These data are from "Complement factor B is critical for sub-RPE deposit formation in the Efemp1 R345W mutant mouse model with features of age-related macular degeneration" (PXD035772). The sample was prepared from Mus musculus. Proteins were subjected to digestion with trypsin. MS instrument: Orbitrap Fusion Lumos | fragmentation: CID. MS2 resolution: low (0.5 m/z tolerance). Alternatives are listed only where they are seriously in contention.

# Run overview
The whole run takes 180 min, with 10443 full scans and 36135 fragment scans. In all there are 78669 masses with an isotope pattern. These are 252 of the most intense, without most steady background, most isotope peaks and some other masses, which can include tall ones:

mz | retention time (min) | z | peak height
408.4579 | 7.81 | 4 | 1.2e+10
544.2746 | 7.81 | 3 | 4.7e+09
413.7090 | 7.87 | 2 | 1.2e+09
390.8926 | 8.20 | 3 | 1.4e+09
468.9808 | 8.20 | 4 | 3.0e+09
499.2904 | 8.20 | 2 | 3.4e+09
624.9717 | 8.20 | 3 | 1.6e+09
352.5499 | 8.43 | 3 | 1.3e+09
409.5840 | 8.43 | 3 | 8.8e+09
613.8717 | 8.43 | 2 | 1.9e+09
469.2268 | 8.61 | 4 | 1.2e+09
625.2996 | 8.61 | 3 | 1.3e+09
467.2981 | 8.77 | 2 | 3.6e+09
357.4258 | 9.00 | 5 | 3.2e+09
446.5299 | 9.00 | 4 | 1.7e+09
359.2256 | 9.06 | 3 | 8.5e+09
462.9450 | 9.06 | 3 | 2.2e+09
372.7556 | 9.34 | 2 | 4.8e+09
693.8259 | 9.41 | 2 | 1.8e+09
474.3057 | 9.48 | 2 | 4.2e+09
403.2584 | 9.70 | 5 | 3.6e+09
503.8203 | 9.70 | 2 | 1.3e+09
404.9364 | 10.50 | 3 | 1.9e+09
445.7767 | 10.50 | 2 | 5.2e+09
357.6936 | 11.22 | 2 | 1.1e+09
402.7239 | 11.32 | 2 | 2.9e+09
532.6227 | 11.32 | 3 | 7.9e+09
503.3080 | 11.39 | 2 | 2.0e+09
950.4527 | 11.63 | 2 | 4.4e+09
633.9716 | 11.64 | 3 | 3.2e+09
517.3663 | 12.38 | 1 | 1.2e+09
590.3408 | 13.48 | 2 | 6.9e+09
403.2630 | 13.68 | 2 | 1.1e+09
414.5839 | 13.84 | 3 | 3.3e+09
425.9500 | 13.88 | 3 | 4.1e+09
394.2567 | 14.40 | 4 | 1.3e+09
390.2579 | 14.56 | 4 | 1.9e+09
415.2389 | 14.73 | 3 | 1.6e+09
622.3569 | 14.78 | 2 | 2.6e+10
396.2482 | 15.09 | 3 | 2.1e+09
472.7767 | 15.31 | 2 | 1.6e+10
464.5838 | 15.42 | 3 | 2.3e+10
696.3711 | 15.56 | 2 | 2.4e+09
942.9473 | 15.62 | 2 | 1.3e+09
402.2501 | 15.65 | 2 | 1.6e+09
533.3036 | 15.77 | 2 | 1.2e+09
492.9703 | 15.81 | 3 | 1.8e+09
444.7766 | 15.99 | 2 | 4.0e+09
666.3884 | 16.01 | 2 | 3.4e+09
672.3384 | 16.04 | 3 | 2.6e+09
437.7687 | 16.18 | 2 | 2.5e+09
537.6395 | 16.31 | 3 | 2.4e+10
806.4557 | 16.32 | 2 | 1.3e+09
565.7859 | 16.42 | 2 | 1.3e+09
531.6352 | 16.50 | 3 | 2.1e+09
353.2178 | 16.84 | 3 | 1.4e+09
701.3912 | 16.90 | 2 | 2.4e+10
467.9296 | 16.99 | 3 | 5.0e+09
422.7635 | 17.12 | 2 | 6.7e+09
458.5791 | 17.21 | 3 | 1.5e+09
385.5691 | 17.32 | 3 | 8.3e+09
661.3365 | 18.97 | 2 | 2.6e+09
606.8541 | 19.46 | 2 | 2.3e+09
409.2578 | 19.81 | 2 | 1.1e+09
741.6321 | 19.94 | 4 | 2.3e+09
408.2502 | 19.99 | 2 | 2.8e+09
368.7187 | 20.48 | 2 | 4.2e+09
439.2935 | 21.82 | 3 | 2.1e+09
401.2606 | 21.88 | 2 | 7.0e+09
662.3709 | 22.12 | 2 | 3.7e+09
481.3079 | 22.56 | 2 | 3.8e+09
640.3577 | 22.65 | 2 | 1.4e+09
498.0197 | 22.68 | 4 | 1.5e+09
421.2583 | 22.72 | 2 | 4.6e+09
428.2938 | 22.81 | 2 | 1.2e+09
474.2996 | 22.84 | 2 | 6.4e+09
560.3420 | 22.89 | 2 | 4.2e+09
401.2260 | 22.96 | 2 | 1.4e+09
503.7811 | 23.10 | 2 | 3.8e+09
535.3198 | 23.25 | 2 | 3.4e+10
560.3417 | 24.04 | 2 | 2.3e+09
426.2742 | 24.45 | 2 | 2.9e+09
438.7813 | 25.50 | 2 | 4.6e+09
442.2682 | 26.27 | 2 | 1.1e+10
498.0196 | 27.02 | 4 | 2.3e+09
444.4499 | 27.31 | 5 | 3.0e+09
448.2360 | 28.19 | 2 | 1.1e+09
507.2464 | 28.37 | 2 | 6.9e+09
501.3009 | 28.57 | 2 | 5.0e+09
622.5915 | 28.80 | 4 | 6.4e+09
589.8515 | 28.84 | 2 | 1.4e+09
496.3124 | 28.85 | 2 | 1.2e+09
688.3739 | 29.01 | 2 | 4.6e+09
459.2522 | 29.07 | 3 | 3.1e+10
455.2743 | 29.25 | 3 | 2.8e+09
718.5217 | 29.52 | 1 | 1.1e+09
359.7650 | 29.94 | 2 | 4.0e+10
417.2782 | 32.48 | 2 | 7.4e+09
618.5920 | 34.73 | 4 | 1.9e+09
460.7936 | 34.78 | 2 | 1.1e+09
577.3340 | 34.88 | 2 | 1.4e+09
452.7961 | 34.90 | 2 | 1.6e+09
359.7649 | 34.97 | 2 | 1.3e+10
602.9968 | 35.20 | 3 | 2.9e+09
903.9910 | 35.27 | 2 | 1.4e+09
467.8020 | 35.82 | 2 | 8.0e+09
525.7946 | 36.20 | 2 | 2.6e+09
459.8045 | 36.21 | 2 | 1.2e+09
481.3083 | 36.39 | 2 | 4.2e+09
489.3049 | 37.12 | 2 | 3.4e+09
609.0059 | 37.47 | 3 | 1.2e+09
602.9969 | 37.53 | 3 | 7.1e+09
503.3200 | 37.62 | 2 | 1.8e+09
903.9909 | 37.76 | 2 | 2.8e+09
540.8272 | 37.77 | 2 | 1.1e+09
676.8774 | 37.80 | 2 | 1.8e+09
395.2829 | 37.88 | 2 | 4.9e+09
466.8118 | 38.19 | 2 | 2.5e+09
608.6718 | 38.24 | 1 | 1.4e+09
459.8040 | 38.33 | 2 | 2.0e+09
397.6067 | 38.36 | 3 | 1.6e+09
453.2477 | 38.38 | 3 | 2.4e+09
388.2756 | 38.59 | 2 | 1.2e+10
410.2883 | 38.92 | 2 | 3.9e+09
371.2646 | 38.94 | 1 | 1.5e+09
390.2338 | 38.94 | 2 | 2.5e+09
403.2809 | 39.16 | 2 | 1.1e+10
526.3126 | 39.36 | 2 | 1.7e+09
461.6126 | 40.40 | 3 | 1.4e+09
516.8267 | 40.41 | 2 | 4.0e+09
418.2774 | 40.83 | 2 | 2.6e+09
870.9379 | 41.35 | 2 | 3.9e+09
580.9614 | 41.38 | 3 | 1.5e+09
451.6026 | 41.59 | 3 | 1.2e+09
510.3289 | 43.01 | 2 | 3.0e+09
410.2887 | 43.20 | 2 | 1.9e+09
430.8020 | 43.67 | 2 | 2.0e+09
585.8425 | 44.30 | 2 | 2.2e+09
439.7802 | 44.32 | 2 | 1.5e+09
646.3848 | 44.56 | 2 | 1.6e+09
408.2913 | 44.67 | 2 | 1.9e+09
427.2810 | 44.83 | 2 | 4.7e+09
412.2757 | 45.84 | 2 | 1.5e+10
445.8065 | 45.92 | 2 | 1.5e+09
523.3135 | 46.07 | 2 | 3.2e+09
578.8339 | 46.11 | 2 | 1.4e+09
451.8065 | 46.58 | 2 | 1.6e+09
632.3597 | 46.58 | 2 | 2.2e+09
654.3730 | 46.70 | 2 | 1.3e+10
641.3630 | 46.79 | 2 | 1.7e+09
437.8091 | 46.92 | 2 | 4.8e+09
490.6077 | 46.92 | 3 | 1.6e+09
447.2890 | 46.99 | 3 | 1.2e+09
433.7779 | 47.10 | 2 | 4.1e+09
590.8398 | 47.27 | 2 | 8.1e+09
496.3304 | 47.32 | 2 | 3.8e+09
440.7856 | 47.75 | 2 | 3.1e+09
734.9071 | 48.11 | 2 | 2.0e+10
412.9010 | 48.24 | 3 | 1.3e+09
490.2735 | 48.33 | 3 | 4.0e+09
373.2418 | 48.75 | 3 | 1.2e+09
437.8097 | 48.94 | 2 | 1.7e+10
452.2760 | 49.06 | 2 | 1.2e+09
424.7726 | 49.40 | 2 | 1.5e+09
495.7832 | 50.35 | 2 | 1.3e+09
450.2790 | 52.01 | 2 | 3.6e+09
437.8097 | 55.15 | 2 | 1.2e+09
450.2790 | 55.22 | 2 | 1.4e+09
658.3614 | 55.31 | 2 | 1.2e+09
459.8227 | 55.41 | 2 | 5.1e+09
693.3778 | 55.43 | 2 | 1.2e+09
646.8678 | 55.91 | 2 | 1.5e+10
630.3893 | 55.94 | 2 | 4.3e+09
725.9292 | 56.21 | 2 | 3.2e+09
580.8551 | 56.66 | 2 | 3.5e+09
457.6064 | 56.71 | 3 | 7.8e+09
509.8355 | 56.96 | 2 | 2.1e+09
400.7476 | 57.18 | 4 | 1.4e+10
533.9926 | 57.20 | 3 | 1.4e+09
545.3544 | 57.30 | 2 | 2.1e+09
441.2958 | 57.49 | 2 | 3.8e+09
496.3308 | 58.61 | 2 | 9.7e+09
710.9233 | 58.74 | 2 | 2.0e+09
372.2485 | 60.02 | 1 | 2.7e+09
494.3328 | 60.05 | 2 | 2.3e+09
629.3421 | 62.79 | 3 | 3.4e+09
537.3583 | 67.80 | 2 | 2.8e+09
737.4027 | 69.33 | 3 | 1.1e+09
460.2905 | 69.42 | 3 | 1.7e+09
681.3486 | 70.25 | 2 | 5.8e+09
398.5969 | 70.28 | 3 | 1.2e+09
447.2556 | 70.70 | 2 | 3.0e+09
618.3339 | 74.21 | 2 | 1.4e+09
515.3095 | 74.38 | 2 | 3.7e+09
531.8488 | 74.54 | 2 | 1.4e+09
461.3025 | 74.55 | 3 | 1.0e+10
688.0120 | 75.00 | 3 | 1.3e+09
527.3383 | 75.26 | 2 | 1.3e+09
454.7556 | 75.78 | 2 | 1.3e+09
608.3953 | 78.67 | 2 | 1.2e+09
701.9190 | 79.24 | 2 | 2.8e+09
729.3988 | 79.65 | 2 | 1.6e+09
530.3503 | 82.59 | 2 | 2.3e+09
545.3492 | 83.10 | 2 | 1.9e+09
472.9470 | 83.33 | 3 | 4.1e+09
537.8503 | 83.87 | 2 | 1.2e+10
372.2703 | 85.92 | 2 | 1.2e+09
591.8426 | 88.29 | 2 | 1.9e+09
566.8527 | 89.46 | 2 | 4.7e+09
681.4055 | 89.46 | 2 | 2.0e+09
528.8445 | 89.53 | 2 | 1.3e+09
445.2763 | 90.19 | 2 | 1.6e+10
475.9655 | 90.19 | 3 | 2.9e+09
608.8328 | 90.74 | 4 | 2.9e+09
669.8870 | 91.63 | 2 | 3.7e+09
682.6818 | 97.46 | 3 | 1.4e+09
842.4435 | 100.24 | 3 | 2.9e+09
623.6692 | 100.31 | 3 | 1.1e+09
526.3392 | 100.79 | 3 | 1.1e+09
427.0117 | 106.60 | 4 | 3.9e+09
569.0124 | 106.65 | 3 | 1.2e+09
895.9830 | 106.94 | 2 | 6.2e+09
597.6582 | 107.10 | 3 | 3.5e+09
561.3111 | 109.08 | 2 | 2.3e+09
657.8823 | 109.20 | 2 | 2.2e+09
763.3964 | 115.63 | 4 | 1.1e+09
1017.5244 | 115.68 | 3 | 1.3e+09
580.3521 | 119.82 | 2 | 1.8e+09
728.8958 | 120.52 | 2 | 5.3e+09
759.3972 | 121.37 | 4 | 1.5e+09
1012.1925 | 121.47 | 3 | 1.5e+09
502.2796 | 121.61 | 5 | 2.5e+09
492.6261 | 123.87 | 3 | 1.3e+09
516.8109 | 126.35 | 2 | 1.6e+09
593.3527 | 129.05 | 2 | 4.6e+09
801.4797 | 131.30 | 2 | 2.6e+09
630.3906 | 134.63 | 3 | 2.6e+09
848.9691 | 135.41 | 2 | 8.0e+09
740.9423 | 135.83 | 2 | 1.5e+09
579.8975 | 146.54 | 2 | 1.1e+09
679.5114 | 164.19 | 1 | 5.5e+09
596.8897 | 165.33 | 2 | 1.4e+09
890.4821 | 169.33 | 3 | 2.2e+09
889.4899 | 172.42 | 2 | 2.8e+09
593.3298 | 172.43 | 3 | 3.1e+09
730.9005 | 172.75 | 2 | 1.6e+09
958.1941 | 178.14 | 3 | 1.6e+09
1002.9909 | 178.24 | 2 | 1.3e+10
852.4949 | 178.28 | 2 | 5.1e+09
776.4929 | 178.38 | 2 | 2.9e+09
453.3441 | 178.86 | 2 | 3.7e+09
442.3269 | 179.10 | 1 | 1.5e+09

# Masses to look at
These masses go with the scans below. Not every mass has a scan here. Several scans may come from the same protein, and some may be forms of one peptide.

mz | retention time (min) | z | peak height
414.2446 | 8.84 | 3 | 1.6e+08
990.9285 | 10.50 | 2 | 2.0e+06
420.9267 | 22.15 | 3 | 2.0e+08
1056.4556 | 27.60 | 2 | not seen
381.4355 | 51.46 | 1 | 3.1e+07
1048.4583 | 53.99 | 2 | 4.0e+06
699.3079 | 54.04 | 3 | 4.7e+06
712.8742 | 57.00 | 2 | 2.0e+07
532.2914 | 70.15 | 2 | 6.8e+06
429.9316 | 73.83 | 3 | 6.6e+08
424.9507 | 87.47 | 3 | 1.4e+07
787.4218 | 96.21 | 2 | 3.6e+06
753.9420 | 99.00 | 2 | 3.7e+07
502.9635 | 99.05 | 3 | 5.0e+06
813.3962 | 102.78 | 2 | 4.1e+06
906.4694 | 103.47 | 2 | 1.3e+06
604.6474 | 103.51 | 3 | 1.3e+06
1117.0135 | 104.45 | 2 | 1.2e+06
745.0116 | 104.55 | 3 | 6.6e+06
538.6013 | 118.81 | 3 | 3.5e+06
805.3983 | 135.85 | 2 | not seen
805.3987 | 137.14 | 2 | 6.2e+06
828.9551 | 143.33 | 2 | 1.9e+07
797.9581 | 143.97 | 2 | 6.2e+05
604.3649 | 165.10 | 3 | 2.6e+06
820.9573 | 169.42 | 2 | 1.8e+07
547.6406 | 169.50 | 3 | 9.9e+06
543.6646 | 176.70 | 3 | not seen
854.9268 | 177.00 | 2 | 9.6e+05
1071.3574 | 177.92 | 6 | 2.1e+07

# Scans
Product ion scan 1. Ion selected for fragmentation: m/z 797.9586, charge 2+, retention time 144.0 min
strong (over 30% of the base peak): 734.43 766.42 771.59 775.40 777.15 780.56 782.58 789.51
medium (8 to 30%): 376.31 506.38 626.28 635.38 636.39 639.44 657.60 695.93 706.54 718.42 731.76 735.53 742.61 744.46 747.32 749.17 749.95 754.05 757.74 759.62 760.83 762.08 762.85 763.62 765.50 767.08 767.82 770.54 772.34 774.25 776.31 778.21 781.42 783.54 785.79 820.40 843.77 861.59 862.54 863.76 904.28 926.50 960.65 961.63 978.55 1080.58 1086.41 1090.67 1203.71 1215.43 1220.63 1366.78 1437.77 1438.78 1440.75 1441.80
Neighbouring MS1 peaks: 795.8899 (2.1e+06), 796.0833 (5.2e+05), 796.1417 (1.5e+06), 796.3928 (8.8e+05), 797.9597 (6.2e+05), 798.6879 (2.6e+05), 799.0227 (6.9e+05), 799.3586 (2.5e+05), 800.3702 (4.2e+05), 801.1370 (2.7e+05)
Assigned peaks:
| m/z | ion |
|---|---|
| 376.31 | y1 |
| 747.32 | y4 |
| 861.59 | y5 |
| 960.65 | y6 |
| 506.38 | b2 |
| 635.38 | b3 |
| 734.43 | b4 |
| 1090.67 | b7 |
| 735.53 | b4 M+1 |
Best candidate: [TMT6plex]-YLEVNELEK[TMT6plex] [0.40]; or [TMT6plex]-FEEVERSLK[TMT6plex] [0.25]
Protein: Lumican (Lum, P51885), if the peptide is right

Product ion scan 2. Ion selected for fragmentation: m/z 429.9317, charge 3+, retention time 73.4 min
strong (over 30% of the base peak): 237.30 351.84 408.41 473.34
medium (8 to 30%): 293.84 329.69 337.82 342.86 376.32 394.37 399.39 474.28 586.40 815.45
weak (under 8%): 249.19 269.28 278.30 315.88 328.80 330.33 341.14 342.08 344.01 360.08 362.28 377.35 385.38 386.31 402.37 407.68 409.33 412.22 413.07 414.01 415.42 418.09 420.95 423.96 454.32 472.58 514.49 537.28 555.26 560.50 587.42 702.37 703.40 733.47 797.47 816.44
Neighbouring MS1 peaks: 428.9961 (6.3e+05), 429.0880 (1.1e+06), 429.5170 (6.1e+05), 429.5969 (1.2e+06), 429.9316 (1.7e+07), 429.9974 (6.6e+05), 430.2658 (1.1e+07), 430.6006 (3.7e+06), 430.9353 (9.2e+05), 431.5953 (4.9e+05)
Assigned peaks:
| m/z | ion |
|---|---|
| 376.32 | y1 |
| 473.34 | y2 |
| 237.30 | y2++ |
| 586.40 | y3 |
| 293.84 | y3++ |
| 733.47 | y4 |
| 454.32 | b2 |
| 555.26 | b3 |
| 278.30 | b3++ |
| 702.37 | b4 |
| 351.84 | b4++ |
| 815.45 | b5 |
| 408.41 | b5++ |
| 537.28 | b3-H2O |
| 342.86 | b4-H2O++ |
| 797.47 | b5-H2O |
| 399.39 | b5-H2O++ |
| 423.96 | parent-H2O+++ |
| 377.35 | y1 M+1 |
| 474.28 | y2 M+1 |
| 587.42 | y3 M+1 |
| 703.40 | b4 M+1 |
| 816.44 | b5 M+1 |
Best candidate: [TMT6plex]-SHTFLPK[TMT6plex] [0.80]

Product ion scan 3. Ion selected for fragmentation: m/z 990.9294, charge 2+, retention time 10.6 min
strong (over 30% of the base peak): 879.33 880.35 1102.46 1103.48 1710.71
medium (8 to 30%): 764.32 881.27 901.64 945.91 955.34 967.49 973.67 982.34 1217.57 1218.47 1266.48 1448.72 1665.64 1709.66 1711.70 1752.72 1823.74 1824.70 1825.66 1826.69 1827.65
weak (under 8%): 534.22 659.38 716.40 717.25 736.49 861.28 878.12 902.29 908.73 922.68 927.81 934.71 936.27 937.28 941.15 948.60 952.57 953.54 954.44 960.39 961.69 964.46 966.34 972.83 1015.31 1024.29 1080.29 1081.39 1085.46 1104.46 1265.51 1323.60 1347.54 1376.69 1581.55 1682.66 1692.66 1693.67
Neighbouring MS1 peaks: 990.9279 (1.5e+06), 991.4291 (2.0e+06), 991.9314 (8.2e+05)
Assigned peaks:
| m/z | ion |
|---|---|
| 659.38 | y7 |
| 716.40 | y8 |
| 1015.31 | y12 |
| 1102.46 | y13 |
| 1217.57 | y14 |
| 534.22 | b3 |
| 764.32 | b5 |
| 879.33 | b6 |
| 966.34 | b7 |
| 1080.29 | b9 |
| 1265.51 | b11 |
| 1709.66 | b17 |
| 1085.46 | y13-NH3 |
| 861.28 | b6-H2O |
| 1448.72 | b14-H2O |
| 1692.66 | b17-NH3 |
| 1693.67 | b17-NH3 M+1 |
Best candidate: [TMT6plex]-SGC[Carbamidomethyl]TEDSGGGQGSGGGEPR [0.90]
Protein: IMP dehydrogenase (Impdh1, F6XXH9)

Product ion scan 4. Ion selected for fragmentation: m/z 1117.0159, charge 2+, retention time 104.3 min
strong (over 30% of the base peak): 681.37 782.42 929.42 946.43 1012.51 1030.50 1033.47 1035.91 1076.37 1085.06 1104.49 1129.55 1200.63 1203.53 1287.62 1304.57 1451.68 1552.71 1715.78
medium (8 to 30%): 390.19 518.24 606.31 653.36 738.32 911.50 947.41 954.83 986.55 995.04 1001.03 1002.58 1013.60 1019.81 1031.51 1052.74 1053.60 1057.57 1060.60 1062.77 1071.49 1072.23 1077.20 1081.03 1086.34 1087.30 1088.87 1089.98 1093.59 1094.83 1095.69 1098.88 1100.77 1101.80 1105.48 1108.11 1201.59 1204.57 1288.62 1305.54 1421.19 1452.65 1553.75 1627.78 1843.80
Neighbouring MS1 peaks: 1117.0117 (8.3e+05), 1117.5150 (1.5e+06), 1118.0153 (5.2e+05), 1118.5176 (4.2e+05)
Assigned peaks:
| m/z | ion |
|---|---|
| 606.31 | y5 |
| 946.43 | y8 |
| 1033.47 | y9 |
| 1104.49 | y10 |
| 1203.53 | y11 |
| 1304.57 | y12 |
| 1451.68 | y13 |
| 1552.71 | y14 |
| 1715.78 | y15 |
| 1843.80 | y16 |
| 390.19 | b1 |
| 518.24 | b2 |
| 681.37 | b3 |
| 782.42 | b4 |
| 929.42 | b5 |
| 1030.50 | b6 |
| 1129.55 | b7 |
| 1200.63 | b8 |
| 1287.62 | b9 |
| 1627.78 | b12 |
| 911.50 | b5-H2O |
| 1012.51 | b6-H2O |
| 653.36 | a3 |
| 1002.58 | a6 |
| 1108.11 | parent-H2O++ |
| 947.41 | y8 M+1 |
| 1013.60 | b6-H2O M+1 |
| 1031.51 | b6 M+1 |
| 1105.48 | y10 M+1 |
| 1201.59 | b8 M+1 |
| 1204.57 | y11 M+1 |
| 1288.62 | b9 M+1 |
| 1305.54 | y12 M+1 |
| 1452.65 | y13 M+1 |
| 1553.75 | y14 M+1 |
Best candidate: [TMT6plex]-C[Carbamidomethyl]QYTFTVASPNESSC[Carbamidomethyl]PR [0.99]
Protein: Myocilin (Myoc, O70624)

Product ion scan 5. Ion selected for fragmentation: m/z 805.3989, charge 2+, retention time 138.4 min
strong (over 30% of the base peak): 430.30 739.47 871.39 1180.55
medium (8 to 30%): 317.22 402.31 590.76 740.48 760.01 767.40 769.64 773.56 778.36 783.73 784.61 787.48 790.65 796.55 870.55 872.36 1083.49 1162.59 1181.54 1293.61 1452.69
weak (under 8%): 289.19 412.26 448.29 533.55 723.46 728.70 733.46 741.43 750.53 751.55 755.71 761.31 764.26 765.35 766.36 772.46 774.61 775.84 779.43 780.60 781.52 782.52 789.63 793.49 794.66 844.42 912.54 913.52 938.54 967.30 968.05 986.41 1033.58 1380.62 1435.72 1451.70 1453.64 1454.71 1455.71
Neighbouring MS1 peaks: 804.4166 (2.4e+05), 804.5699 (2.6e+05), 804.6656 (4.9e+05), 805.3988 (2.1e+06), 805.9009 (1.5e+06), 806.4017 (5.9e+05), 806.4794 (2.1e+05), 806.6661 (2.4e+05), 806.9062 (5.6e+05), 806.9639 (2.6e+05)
Assigned peaks:
| m/z | ion |
|---|---|
| 448.29 | y3 |
| 871.39 | y6 |
| 986.41 | y7 |
| 1083.49 | y8 |
| 1180.55 | y9 |
| 590.76 | y9++ |
| 1293.61 | y10 |
| 317.22 | b1 |
| 430.30 | b2 |
| 739.47 | b5 |
| 870.55 | b6 |
| 1033.58 | b7 |
| 1162.59 | b8 |
| 1435.72 | b10 |
| 412.26 | b2-H2O |
| 289.19 | a1 |
| 402.31 | a2 |
| 796.55 | parent-H2O++ |
| 872.36 | y6 M+1 |
| 1181.54 | y9 M+1 |
Best candidate: [TMT6plex]-SLPPDMYEC[Carbamidomethyl]LR [0.99]
Protein: Lumican (Lum, P51885)

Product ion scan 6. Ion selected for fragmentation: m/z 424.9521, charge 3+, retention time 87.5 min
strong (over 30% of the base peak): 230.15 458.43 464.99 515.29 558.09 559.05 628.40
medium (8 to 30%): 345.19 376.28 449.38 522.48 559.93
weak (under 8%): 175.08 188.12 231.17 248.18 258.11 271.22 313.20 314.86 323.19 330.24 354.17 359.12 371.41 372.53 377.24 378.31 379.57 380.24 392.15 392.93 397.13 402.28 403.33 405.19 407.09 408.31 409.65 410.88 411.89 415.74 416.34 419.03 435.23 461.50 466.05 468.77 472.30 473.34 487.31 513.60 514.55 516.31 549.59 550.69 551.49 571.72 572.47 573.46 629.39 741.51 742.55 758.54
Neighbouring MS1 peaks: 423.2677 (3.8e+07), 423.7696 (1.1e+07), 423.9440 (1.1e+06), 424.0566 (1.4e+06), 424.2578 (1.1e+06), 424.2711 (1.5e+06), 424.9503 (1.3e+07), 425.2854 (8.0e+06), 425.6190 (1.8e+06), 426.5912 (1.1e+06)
Assigned peaks:
| m/z | ion |
|---|---|
| 376.28 | y1 |
| 464.99 | y6++ |
| 345.19 | b1 |
| 515.29 | b3 |
| 628.40 | b4 |
| 314.86 | b4++ |
| 741.51 | b5 |
| 449.38 | b6++ |
| 377.24 | y1 M+1 |
| 516.31 | b3 M+1 |
| 629.39 | b4 M+1 |
| 742.55 | b5 M+1 |
Best candidate: [TMT6plex]-DAVLIRK[TMT6plex] [0.80]; or [TMT6plex]-DGLIIRK[TMT6plex] [0.05]

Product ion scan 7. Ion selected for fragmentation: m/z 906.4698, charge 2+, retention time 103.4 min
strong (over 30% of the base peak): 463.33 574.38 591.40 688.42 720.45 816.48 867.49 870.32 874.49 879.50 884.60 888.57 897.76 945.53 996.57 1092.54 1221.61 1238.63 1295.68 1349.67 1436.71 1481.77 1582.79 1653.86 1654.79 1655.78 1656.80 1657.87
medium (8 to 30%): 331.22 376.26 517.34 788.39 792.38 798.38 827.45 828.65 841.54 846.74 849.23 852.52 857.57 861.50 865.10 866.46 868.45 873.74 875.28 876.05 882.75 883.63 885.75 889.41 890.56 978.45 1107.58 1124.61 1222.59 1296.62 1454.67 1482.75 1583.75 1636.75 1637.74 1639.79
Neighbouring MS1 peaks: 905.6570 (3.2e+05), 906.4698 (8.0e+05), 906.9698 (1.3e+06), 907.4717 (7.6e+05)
Assigned peaks:
| m/z | ion |
|---|---|
| 376.26 | y1 |
| 463.33 | y2 |
| 591.40 | y3 |
| 720.45 | y4 |
| 867.49 | y5 |
| 996.57 | y6 |
| 1124.61 | y7 |
| 1238.63 | y8 |
| 1295.68 | y9 |
| 1481.77 | y10 |
| 331.22 | b1 |
| 517.34 | b2 |
| 574.38 | b3 |
| 688.42 | b4 |
| 816.48 | b5 |
| 945.53 | b6 |
| 1092.54 | b7 |
| 1221.61 | b8 |
| 1349.67 | b9 |
| 1436.71 | b10 |
| 978.45 | y6-H2O |
| 1107.58 | y7-NH3 |
| 798.38 | b5-H2O |
| 897.76 | parent-H2O++ |
| 868.45 | y5 M+1 |
| 1222.59 | b8 M+1 |
| 1296.62 | y9 M+1 |
| 1482.75 | y10 M+1 |
Best candidate: [TMT6plex]-TWGNQEFEQSK[TMT6plex] [0.99]
Protein: Cytochrome b-c1 complex subunit 8 (Uqcrq, Q9CQ69)

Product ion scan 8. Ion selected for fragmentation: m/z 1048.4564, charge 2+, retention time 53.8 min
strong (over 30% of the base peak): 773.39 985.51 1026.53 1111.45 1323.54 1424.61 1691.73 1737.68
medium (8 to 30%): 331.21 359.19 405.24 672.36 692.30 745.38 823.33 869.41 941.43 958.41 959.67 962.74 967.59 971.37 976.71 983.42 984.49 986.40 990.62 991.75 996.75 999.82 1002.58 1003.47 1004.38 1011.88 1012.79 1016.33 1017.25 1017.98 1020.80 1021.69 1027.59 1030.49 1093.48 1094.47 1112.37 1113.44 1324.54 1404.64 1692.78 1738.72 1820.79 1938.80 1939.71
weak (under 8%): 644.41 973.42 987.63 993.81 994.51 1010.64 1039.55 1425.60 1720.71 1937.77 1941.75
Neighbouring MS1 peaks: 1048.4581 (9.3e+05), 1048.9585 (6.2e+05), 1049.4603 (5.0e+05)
Assigned peaks:
| m/z | ion |
|---|---|
| 405.24 | y3 |
| 692.30 | y6 |
| 823.33 | y7 |
| 983.42 | y8 |
| 1111.45 | y9 |
| 1323.54 | y11 |
| 1424.61 | y12 |
| 1737.68 | y15 |
| 869.41 | y15++ |
| 359.19 | b1 |
| 672.36 | b4 |
| 773.39 | b5 |
| 985.51 | b7 |
| 1404.64 | b10 |
| 1691.73 | b13 |
| 1820.79 | b14 |
| 1093.48 | y9-H2O |
| 1094.47 | y9-NH3 |
| 1720.71 | y15-NH3 |
| 967.59 | b7-H2O |
| 331.21 | a1 |
| 644.41 | a4 |
| 745.38 | a5 |
| 1039.55 | parent-H2O++ |
| 984.49 | y8 M+1 |
| 986.40 | b7 M+1 |
| 1112.37 | y9 M+1 |
| 1324.54 | y11 M+1 |
| 1425.60 | y12 M+1 |
| 1692.78 | b13 M+1 |
| 1738.72 | y15 M+1 |
Best candidate: [TMT6plex]-EPSETPDQC[Carbamidomethyl]MTADETR [0.99]
Protein: CD44 antigen (Cd44, P15379)

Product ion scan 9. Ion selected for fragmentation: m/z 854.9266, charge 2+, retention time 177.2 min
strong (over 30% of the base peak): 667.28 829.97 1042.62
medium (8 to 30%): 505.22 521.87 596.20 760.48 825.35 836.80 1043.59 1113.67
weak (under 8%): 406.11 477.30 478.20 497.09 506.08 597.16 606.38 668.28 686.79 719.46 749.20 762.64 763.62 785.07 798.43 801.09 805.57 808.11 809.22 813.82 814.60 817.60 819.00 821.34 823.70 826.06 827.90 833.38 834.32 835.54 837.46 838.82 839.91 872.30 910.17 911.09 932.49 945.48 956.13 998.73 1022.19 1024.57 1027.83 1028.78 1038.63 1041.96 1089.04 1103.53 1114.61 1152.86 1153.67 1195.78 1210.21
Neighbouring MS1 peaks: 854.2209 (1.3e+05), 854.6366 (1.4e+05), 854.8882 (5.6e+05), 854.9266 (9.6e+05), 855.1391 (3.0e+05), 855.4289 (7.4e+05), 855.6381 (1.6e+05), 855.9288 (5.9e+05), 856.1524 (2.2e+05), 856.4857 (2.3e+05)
Assigned peaks:
| m/z | ion |
|---|---|
| 477.30 | y2 |
| 606.38 | y3 |
| 719.46 | y4 |
| 945.48 | y6 |
| 1042.62 | y7 |
| 521.87 | y7++ |
| 1113.67 | y8 |
| 760.48 | y11++ |
| 497.09 | b3 |
| 596.20 | b4 |
| 667.28 | b5 |
| 1103.53 | b9 |
| 1024.57 | y7-H2O |
| 1195.78 | y9-NH3 |
| 833.38 | a7 |
| 597.16 | b4 M+1 |
| 668.28 | b5 M+1 |
| 1043.59 | y7 M+1 |
| 1114.61 | y8 M+1 |
Best candidate: [Acetyl]-M[Oxidation]FC[Carbamidomethyl]VAPPELETK[TMT6plex] [0.99]
Protein: Phosphoribosyl pyrophosphate synthase-associated protein 2 (Prpsap2, Q8R574)

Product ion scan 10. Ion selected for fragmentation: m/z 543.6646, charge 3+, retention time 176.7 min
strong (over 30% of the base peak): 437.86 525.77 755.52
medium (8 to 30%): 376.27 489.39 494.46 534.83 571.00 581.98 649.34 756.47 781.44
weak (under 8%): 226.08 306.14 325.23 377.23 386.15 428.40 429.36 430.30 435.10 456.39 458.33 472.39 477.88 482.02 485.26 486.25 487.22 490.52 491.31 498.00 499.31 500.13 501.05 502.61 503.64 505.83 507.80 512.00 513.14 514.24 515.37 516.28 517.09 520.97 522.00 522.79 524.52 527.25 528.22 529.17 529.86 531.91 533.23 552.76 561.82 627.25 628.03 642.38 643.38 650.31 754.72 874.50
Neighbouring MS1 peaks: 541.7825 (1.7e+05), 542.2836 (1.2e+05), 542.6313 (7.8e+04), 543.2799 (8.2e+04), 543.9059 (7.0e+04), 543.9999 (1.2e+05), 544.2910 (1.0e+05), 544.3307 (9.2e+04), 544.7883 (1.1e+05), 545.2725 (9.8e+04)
Assigned peaks:
| m/z | ion |
|---|---|
| 376.27 | y1 |
| 489.39 | y2 |
| 649.34 | y3 |
| 874.50 | y5 |
| 437.86 | y5++ |
| 494.46 | y6++ |
| 642.38 | b4 |
| 755.52 | b5 |
| 571.00 | b8++ |
| 377.23 | y1 M+1 |
| 490.52 | y2 M+1 |
| 643.38 | b4 M+1 |
| 650.31 | y3 M+1 |
| 756.47 | b5 M+1 |
Best candidate: [TMT6plex]-VLAELPQC[Carbamidomethyl]LK[TMT6plex] [0.98]
Protein: Ras-related protein Rab-34 (Rab34, Q64008)

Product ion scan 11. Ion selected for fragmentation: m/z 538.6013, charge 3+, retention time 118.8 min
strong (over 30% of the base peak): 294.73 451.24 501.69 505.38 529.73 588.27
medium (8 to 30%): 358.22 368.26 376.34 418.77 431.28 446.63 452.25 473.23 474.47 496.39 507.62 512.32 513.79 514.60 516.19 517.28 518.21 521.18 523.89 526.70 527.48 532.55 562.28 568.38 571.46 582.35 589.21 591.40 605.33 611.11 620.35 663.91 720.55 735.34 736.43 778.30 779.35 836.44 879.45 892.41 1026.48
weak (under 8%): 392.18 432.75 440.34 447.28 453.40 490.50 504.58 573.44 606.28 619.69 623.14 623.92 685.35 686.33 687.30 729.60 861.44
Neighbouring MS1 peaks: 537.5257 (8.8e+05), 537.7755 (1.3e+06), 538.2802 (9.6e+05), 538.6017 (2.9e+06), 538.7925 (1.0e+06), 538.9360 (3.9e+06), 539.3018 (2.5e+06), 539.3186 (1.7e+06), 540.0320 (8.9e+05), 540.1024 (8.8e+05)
Assigned peaks:
| m/z | ion |
|---|---|
| 451.24 | y3 |
| 735.34 | y5 |
| 368.26 | y5++ |
| 836.44 | y6 |
| 418.77 | y6++ |
| 571.46 | y8++ |
| 358.22 | b1 |
| 473.23 | b2 |
| 778.30 | b4 |
| 879.45 | b5 |
| 440.34 | b5++ |
| 582.35 | b7++ |
| 663.91 | b8++ |
| 720.55 | b9++ |
| 861.44 | b5-H2O |
| 431.28 | b5-H2O++ |
| 573.44 | b7-H2O++ |
| 294.73 | y4++ or b3++ |
| 513.79 | y7++ or b6++ |
| 588.27 | y4 or b3 |
| 1026.48 | y7 or b6 |
| 532.55 | parent-H2O+++ |
| 452.25 | y3 M+1 |
| 736.43 | y5 M+1 |
Best candidate: [TMT6plex]-QDDW[Trp->Kynurenin]TFHYLR [0.85]
Protein: NADH dehydrogenase [ubiquinone] 1 alpha subcomplex subunit 10, mitochondrial (Ndufa10, Q99LC3)

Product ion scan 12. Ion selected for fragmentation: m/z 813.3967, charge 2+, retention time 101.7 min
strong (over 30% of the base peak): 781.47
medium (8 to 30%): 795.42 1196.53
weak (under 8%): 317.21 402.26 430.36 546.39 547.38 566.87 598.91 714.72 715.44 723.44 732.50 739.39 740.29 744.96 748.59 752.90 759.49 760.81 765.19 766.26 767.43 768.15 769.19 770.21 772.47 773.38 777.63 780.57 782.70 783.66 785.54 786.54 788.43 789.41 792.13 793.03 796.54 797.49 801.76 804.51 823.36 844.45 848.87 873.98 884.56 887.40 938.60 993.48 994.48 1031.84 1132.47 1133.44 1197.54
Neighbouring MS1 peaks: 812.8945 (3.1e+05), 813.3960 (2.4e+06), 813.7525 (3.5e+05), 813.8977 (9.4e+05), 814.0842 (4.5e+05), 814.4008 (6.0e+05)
Assigned peaks:
| m/z | ion |
|---|---|
| 887.40 | y6 |
| 1196.53 | y9 |
| 317.21 | b1 |
| 430.36 | b2 |
| 739.39 | b5 |
| 804.51 | parent-H2O++ |
| 740.29 | b5 M+1 |
| 1197.54 | y9 M+1 |
Best candidate: [TMT6plex]-SLPPDM[Oxidation]YEC[Carbamidomethyl]LR [0.40]
Protein: Lumican (Lum, P51885), if the peptide is right

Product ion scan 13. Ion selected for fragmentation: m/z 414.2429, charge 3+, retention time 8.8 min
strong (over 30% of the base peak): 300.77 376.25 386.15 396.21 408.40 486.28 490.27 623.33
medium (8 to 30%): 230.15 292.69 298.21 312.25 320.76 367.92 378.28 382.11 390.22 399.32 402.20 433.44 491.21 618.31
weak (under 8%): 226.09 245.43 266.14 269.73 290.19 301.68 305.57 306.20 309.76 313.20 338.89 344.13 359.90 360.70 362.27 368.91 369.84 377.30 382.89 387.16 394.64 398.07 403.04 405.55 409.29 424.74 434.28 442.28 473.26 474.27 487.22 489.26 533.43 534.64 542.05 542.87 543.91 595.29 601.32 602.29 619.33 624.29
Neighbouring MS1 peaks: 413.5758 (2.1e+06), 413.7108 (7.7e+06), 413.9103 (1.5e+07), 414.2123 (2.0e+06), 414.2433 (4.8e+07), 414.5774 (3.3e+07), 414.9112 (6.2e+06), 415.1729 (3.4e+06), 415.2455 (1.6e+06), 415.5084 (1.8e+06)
Assigned peaks:
| m/z | ion |
|---|---|
| 376.25 | y1 |
| 490.27 | y2 |
| 618.31 | y3 |
| 378.28 | y4++ |
| 344.13 | b1 |
| 486.28 | b3 |
| 623.33 | b4 |
| 312.25 | b4++ |
| 433.44 | b6++ |
| 408.40 | parent-H2O+++ |
| 377.30 | y1 M+1 |
| 487.22 | b3 M+1 |
| 491.21 | y2 M+1 |
| 619.33 | y3 M+1 |
| 624.29 | b4 M+1 |
Best candidate: [TMT6plex]-NAAHQNK[TMT6plex] [0.90]
Protein: Protein deacetylase HDAC6 (Hdac6, Q9Z2V5)

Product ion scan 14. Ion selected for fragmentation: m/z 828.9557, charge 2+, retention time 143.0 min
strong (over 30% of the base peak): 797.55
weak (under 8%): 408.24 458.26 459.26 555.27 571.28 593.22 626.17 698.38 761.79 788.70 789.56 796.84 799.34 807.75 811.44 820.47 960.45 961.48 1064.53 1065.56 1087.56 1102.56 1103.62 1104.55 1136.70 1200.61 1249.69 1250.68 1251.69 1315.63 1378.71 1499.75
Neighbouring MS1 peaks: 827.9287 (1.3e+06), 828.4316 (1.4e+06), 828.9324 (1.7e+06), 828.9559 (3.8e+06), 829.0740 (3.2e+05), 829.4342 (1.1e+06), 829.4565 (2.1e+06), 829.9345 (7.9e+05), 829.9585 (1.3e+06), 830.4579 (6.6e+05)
Assigned peaks: none
Best candidate: no confident match

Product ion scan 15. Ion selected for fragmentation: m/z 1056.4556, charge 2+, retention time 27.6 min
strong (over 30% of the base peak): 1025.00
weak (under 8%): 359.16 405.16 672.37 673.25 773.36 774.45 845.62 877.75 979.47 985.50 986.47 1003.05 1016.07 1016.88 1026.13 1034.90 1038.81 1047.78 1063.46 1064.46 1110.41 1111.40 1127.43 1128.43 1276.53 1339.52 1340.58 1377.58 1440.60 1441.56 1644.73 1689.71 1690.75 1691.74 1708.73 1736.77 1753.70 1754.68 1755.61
Compared with scan 8, this peptide measures about 16.00 Da heavier. Shared peaks include that scan's b1, b4, b5, b7 and y3. Shifted by that mass: scan 8's y9 to 1127.43.
Assigned peaks:
| m/z | ion |
|---|---|
| 405.16 | y3 |
| 1127.43 | y9 |
| 359.16 | b1 |
| 672.37 | b4 |
| 773.36 | b5 |
| 985.50 | b7 |
| 1689.71 | b13-H2O |
| 1690.75 | b13-NH3 |
| 673.25 | b4 M+1 |
| 774.45 | b5 M+1 |
| 986.47 | b7 M+1 |
| 1691.74 | b13-NH3 M+1 |
Best candidate: [TMT6plex]-EPSETPDQC[Carbamidomethyl]M[Oxidation]TADETR [0.90]
Protein: CD44 antigen (Cd44, P15379)

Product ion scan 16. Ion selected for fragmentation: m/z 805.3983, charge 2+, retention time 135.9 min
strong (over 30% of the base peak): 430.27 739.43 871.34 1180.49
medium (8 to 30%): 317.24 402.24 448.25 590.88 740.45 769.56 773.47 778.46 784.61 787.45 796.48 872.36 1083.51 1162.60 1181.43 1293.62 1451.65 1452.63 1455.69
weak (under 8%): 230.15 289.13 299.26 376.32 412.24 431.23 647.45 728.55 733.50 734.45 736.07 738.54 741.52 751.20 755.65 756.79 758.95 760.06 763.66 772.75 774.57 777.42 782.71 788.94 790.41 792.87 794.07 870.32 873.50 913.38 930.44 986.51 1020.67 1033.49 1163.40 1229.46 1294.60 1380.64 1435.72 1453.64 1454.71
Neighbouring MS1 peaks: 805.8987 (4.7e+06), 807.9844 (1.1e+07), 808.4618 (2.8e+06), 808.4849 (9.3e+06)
The same precursor as scan 5, but 3 min earlier. Shared peaks include that scan's b10, y3, y6, y7, y8, y9, y9++ and y10.
Assigned peaks:
| m/z | ion |
|---|---|
| 448.25 | y3 |
| 871.34 | y6 |
| 986.51 | y7 |
| 1083.51 | y8 |
| 1180.49 | y9 |
| 590.88 | y9++ |
| 1293.62 | y10 |
| 647.45 | y10++ |
| 317.24 | b1 |
| 430.27 | b2 |
| 739.43 | b5 |
| 1033.49 | b7 |
| 1162.60 | b8 |
| 1435.72 | b10 |
| 412.24 | b2-H2O |
| 289.13 | a1 |
| 402.24 | a2 |
| 796.48 | parent-H2O++ |
| 872.36 | y6 M+1 |
| 1163.40 | b8 M+1 |
| 1181.43 | y9 M+1 |
Best candidate: [TMT6plex]-SLPPDMYEC[Carbamidomethyl]LR [0.99]
Protein: Lumican (Lum, P51885)

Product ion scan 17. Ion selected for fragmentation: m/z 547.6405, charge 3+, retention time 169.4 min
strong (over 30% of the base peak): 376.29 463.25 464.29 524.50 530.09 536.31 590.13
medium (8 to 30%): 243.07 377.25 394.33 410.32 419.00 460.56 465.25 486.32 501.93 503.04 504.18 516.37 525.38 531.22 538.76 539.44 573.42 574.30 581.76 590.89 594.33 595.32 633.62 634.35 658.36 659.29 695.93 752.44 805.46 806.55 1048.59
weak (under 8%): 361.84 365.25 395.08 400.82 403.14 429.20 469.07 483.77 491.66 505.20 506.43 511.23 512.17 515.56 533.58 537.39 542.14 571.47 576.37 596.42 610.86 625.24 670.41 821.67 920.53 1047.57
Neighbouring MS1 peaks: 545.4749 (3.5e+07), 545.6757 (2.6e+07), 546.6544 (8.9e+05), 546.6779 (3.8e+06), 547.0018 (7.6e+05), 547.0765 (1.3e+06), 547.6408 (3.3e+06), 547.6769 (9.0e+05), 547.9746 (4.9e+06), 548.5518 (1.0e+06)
Assigned peaks:
| m/z | ion |
|---|---|
| 376.29 | y1 |
| 463.25 | y2 |
| 594.33 | y3 |
| 361.84 | y4++ |
| 419.00 | y5++ |
| 571.47 | b3 |
| 658.36 | b4 |
| 805.46 | b5 |
| 403.14 | b5++ |
| 460.56 | b6++ |
| 1047.57 | b7 |
| 524.50 | b7++ |
| 590.13 | b8++ |
| 633.62 | b9++ |
| 576.37 | y3-H2O |
| 394.33 | b5-H2O++ |
| 377.25 | y1 M+1 |
| 464.29 | y2 M+1 |
| 659.29 | b4 M+1 |
Best candidate: [TMT6plex]-LDLSFNQMSK[TMT6plex] [0.99]
Protein: Lumican (Lum, P51885)

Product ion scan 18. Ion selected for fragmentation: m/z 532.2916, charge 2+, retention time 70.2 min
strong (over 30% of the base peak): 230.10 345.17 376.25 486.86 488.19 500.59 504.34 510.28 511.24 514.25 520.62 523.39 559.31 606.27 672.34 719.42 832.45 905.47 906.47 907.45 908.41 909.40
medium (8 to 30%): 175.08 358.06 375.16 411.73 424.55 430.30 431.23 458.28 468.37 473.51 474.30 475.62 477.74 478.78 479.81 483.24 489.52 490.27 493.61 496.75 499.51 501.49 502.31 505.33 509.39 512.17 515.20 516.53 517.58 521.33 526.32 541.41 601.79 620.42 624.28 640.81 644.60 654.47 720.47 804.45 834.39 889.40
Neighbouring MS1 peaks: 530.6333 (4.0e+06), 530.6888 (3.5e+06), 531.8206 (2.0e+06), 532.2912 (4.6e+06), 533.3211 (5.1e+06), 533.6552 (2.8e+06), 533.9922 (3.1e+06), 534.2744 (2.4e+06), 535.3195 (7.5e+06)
Assigned peaks:
| m/z | ion |
|---|---|
| 175.08 | y1 |
| 606.27 | y5 |
| 719.42 | y6 |
| 345.17 | b1 |
| 458.28 | b2 |
| 559.31 | b3 |
| 672.34 | b4 |
| 832.45 | b5 |
| 889.40 | b6 |
| 375.16 | y3-NH3 |
| 654.47 | b4-H2O |
| 430.30 | a2 |
| 804.45 | a5 |
| 523.39 | parent-H2O++ |
| 720.47 | y6 M+1 |
Best candidate: [TMT6plex]-DLTLC[Carbamidomethyl]GR [0.99]
Protein: Pantothenate kinase 2, mitochondrial (Pank2, Q7M753)

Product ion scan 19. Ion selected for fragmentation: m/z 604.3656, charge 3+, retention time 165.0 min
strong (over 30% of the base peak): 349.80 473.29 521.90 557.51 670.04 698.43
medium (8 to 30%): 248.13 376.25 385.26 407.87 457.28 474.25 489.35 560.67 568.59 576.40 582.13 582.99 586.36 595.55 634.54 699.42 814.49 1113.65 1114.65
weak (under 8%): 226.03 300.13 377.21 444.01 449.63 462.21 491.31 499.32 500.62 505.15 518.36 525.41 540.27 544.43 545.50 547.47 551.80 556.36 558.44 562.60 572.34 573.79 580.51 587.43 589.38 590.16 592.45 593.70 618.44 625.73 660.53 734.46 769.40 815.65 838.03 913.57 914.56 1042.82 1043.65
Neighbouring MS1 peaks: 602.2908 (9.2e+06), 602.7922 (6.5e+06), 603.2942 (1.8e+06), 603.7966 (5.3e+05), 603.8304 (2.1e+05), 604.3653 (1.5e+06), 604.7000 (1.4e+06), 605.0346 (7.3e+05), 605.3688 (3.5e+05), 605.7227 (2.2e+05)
Assigned peaks:
| m/z | ion |
|---|---|
| 376.25 | y1 |
| 473.29 | y2 |
| 544.43 | y3 |
| 698.43 | y5 |
| 349.80 | y5++ |
| 769.40 | y6 |
| 385.26 | y6++ |
| 499.32 | y8++ |
| 618.44 | b3 |
| 814.49 | b5 |
| 407.87 | b5++ |
| 913.57 | b6 |
| 457.28 | b6++ |
| 521.90 | b7++ |
| 1113.65 | b8 |
| 557.51 | b8++ |
| 634.54 | b10++ |
| 670.04 | b11++ |
| 377.21 | y1 M+1 |
| 474.25 | y2 M+1 |
| 699.42 | y5 M+1 |
| 815.65 | b5 M+1 |
| 1114.65 | b8 M+1 |
Best candidate: [TMT6plex]-IFQPVVEAPGAPK[TMT6plex] [0.99]
Protein: Death-inducer obliterator 1 (Dido1, Q8C9B9)

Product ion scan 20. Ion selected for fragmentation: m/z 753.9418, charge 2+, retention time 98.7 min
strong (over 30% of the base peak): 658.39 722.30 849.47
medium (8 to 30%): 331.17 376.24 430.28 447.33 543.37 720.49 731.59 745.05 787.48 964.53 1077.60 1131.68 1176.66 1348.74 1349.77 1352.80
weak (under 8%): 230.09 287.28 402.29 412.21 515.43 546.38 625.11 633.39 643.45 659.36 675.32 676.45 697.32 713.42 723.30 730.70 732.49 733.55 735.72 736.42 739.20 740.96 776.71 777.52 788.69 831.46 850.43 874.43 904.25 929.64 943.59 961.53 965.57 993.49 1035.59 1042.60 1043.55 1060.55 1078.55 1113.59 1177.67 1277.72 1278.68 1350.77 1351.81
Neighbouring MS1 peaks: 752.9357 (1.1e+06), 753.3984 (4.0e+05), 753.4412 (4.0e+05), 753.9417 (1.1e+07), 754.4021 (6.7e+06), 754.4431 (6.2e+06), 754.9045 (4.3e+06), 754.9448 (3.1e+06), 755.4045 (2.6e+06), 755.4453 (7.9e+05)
Assigned peaks:
| m/z | ion |
|---|---|
| 376.24 | y1 |
| 447.33 | y2 |
| 546.38 | y3 |
| 633.39 | y4 |
| 720.49 | y5 |
| 849.47 | y6 |
| 964.53 | y7 |
| 1077.60 | y8 |
| 1176.66 | y9 |
| 331.17 | b1 |
| 430.28 | b2 |
| 543.37 | b3 |
| 658.39 | b4 |
| 787.48 | b5 |
| 874.43 | b6 |
| 961.53 | b7 |
| 1131.68 | b9 |
| 831.46 | y6-H2O |
| 412.21 | b2-H2O |
| 943.59 | b7-H2O |
| 1042.60 | b8-H2O |
| 1113.59 | b9-H2O |
| 402.29 | a2 |
| 515.43 | a3 |
| 745.05 | parent-H2O++ |
| 659.36 | b4 M+1 |
| 850.43 | y6 M+1 |
| 965.57 | y7 M+1 |
| 1043.55 | b8-H2O M+1 |
| 1078.55 | y8 M+1 |
| 1177.67 | y9 M+1 |
Best candidate: [TMT6plex]-TVLDESSVAK[TMT6plex] [0.99]
Protein: All-trans-retinol dehydrogenase [NAD(+)] ADH7 (Adh7, Q64437)

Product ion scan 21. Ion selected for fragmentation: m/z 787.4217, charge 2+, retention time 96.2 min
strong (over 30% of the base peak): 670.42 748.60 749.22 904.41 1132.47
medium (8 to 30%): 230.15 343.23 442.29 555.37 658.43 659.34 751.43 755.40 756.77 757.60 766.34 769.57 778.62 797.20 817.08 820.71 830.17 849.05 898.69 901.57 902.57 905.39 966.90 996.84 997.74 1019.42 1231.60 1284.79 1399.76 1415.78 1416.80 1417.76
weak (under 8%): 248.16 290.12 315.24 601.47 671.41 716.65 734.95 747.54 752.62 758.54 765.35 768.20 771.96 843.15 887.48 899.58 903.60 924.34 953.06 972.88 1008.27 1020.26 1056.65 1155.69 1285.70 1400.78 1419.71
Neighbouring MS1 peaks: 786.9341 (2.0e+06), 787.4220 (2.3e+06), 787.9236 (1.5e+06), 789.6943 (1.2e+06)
Assigned peaks:
| m/z | ion |
|---|---|
| 290.12 | y2 |
| 904.41 | y9 |
| 1019.42 | y10 |
| 1132.47 | y11 |
| 1231.60 | y12 |
| 343.23 | b1 |
| 442.29 | b2 |
| 555.37 | b3 |
| 670.42 | b4 |
| 1056.65 | b9 |
| 1155.69 | b10 |
| 1284.79 | b11 |
| 1399.76 | b12 |
| 887.48 | y9-NH3 |
| 315.24 | a1 |
| 778.62 | parent-H2O++ |
| 671.41 | b4 M+1 |
| 905.39 | y9 M+1 |
| 1020.26 | y10 M+1 |
| 1285.70 | b11 M+1 |
| 1400.78 | b12 M+1 |
Best candidate: [TMT6plex]-LVIN[Deamidated]GGNGTVEDR [0.99]
Protein: CD44 antigen (Cd44, P15379)

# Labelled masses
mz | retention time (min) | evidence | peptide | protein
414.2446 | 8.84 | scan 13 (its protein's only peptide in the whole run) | [TMT6plex]-NAAHQNK[TMT6plex] | Hdac6 (rests on one peptide)
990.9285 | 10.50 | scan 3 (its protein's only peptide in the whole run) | [TMT6plex]-SGC[Carbamidomethyl]TEDSGGGQGSGGGEPR | Impdh1 (rests on one peptide)
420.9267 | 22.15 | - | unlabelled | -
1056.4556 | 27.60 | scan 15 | [TMT6plex]-EPSETPDQC[Carbamidomethyl]M[Oxidation]TADETR | Cd44
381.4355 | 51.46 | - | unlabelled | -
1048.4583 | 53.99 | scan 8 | [TMT6plex]-EPSETPDQC[Carbamidomethyl]MTADETR | Cd44
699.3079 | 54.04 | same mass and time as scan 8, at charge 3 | [TMT6plex]-EPSETPDQC[Carbamidomethyl]MTADETR | Cd44
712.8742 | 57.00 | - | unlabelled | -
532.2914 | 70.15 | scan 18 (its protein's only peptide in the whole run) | [TMT6plex]-DLTLC[Carbamidomethyl]GR | Pank2 (rests on one peptide)
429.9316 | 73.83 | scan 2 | [TMT6plex]-SHTFLPK[TMT6plex] (uncertain) | -
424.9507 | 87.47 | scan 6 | [TMT6plex]-DAVLIRK[TMT6plex] (uncertain) | -
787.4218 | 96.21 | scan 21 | [TMT6plex]-LVIN[Deamidated]GGNGTVEDR | Cd44
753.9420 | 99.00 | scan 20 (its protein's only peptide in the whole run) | [TMT6plex]-TVLDESSVAK[TMT6plex] | Adh7 (rests on one peptide)
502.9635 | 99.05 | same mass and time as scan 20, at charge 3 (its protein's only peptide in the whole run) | [TMT6plex]-TVLDESSVAK[TMT6plex] | Adh7 (rests on one peptide)
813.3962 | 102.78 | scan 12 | [TMT6plex]-SLPPDM[Oxidation]YEC[Carbamidomethyl]LR (only a guess) | Lum, if the peptide is right
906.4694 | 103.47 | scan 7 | [TMT6plex]-TWGNQEFEQSK[TMT6plex] | Uqcrq
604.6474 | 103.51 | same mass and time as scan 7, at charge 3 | [TMT6plex]-TWGNQEFEQSK[TMT6plex] | Uqcrq
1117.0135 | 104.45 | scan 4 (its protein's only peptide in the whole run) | [TMT6plex]-C[Carbamidomethyl]QYTFTVASPNESSC[Carbamidomethyl]PR | Myoc (rests on one peptide)
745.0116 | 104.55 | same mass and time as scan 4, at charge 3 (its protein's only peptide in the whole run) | [TMT6plex]-C[Carbamidomethyl]QYTFTVASPNESSC[Carbamidomethyl]PR | Myoc (rests on one peptide)
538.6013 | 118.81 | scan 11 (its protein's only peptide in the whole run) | [TMT6plex]-QDDW[Trp->Kynurenin]TFHYLR | Ndufa10 (rests on one peptide)
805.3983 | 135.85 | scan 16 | [TMT6plex]-SLPPDMYEC[Carbamidomethyl]LR | Lum
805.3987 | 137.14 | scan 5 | [TMT6plex]-SLPPDMYEC[Carbamidomethyl]LR | Lum
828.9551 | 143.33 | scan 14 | unlabelled | -
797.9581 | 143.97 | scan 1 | [TMT6plex]-YLEVNELEK[TMT6plex] (only a guess) | Lum, if the peptide is right
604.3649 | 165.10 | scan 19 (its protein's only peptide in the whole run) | [TMT6plex]-IFQPVVEAPGAPK[TMT6plex] | Dido1 (rests on one peptide)
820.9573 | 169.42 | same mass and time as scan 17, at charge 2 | [TMT6plex]-LDLSFNQMSK[TMT6plex] | Lum
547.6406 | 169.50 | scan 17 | [TMT6plex]-LDLSFNQMSK[TMT6plex] | Lum
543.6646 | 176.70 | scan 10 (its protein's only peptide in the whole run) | [TMT6plex]-VLAELPQC[Carbamidomethyl]LK[TMT6plex] | Rab34 (rests on one peptide)
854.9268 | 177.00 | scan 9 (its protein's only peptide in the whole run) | [Acetyl]-M[Oxidation]FC[Carbamidomethyl]VAPPELETK[TMT6plex] | Prpsap2 (rests on one peptide)
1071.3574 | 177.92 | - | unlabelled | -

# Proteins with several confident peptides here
- Scans 5, 16 and 17: 2 peptides of Lumican (Lum, P51885). These scans cover residues 189-198 and 320-330 of its 338 residues. Scans 1 and 12 may belong here too.
- Scans 8, 15 and 21: 2 peptides of CD44 antigen (Cd44, P15379). These scans cover residues 718-730 and 752-767 of its 778 residues.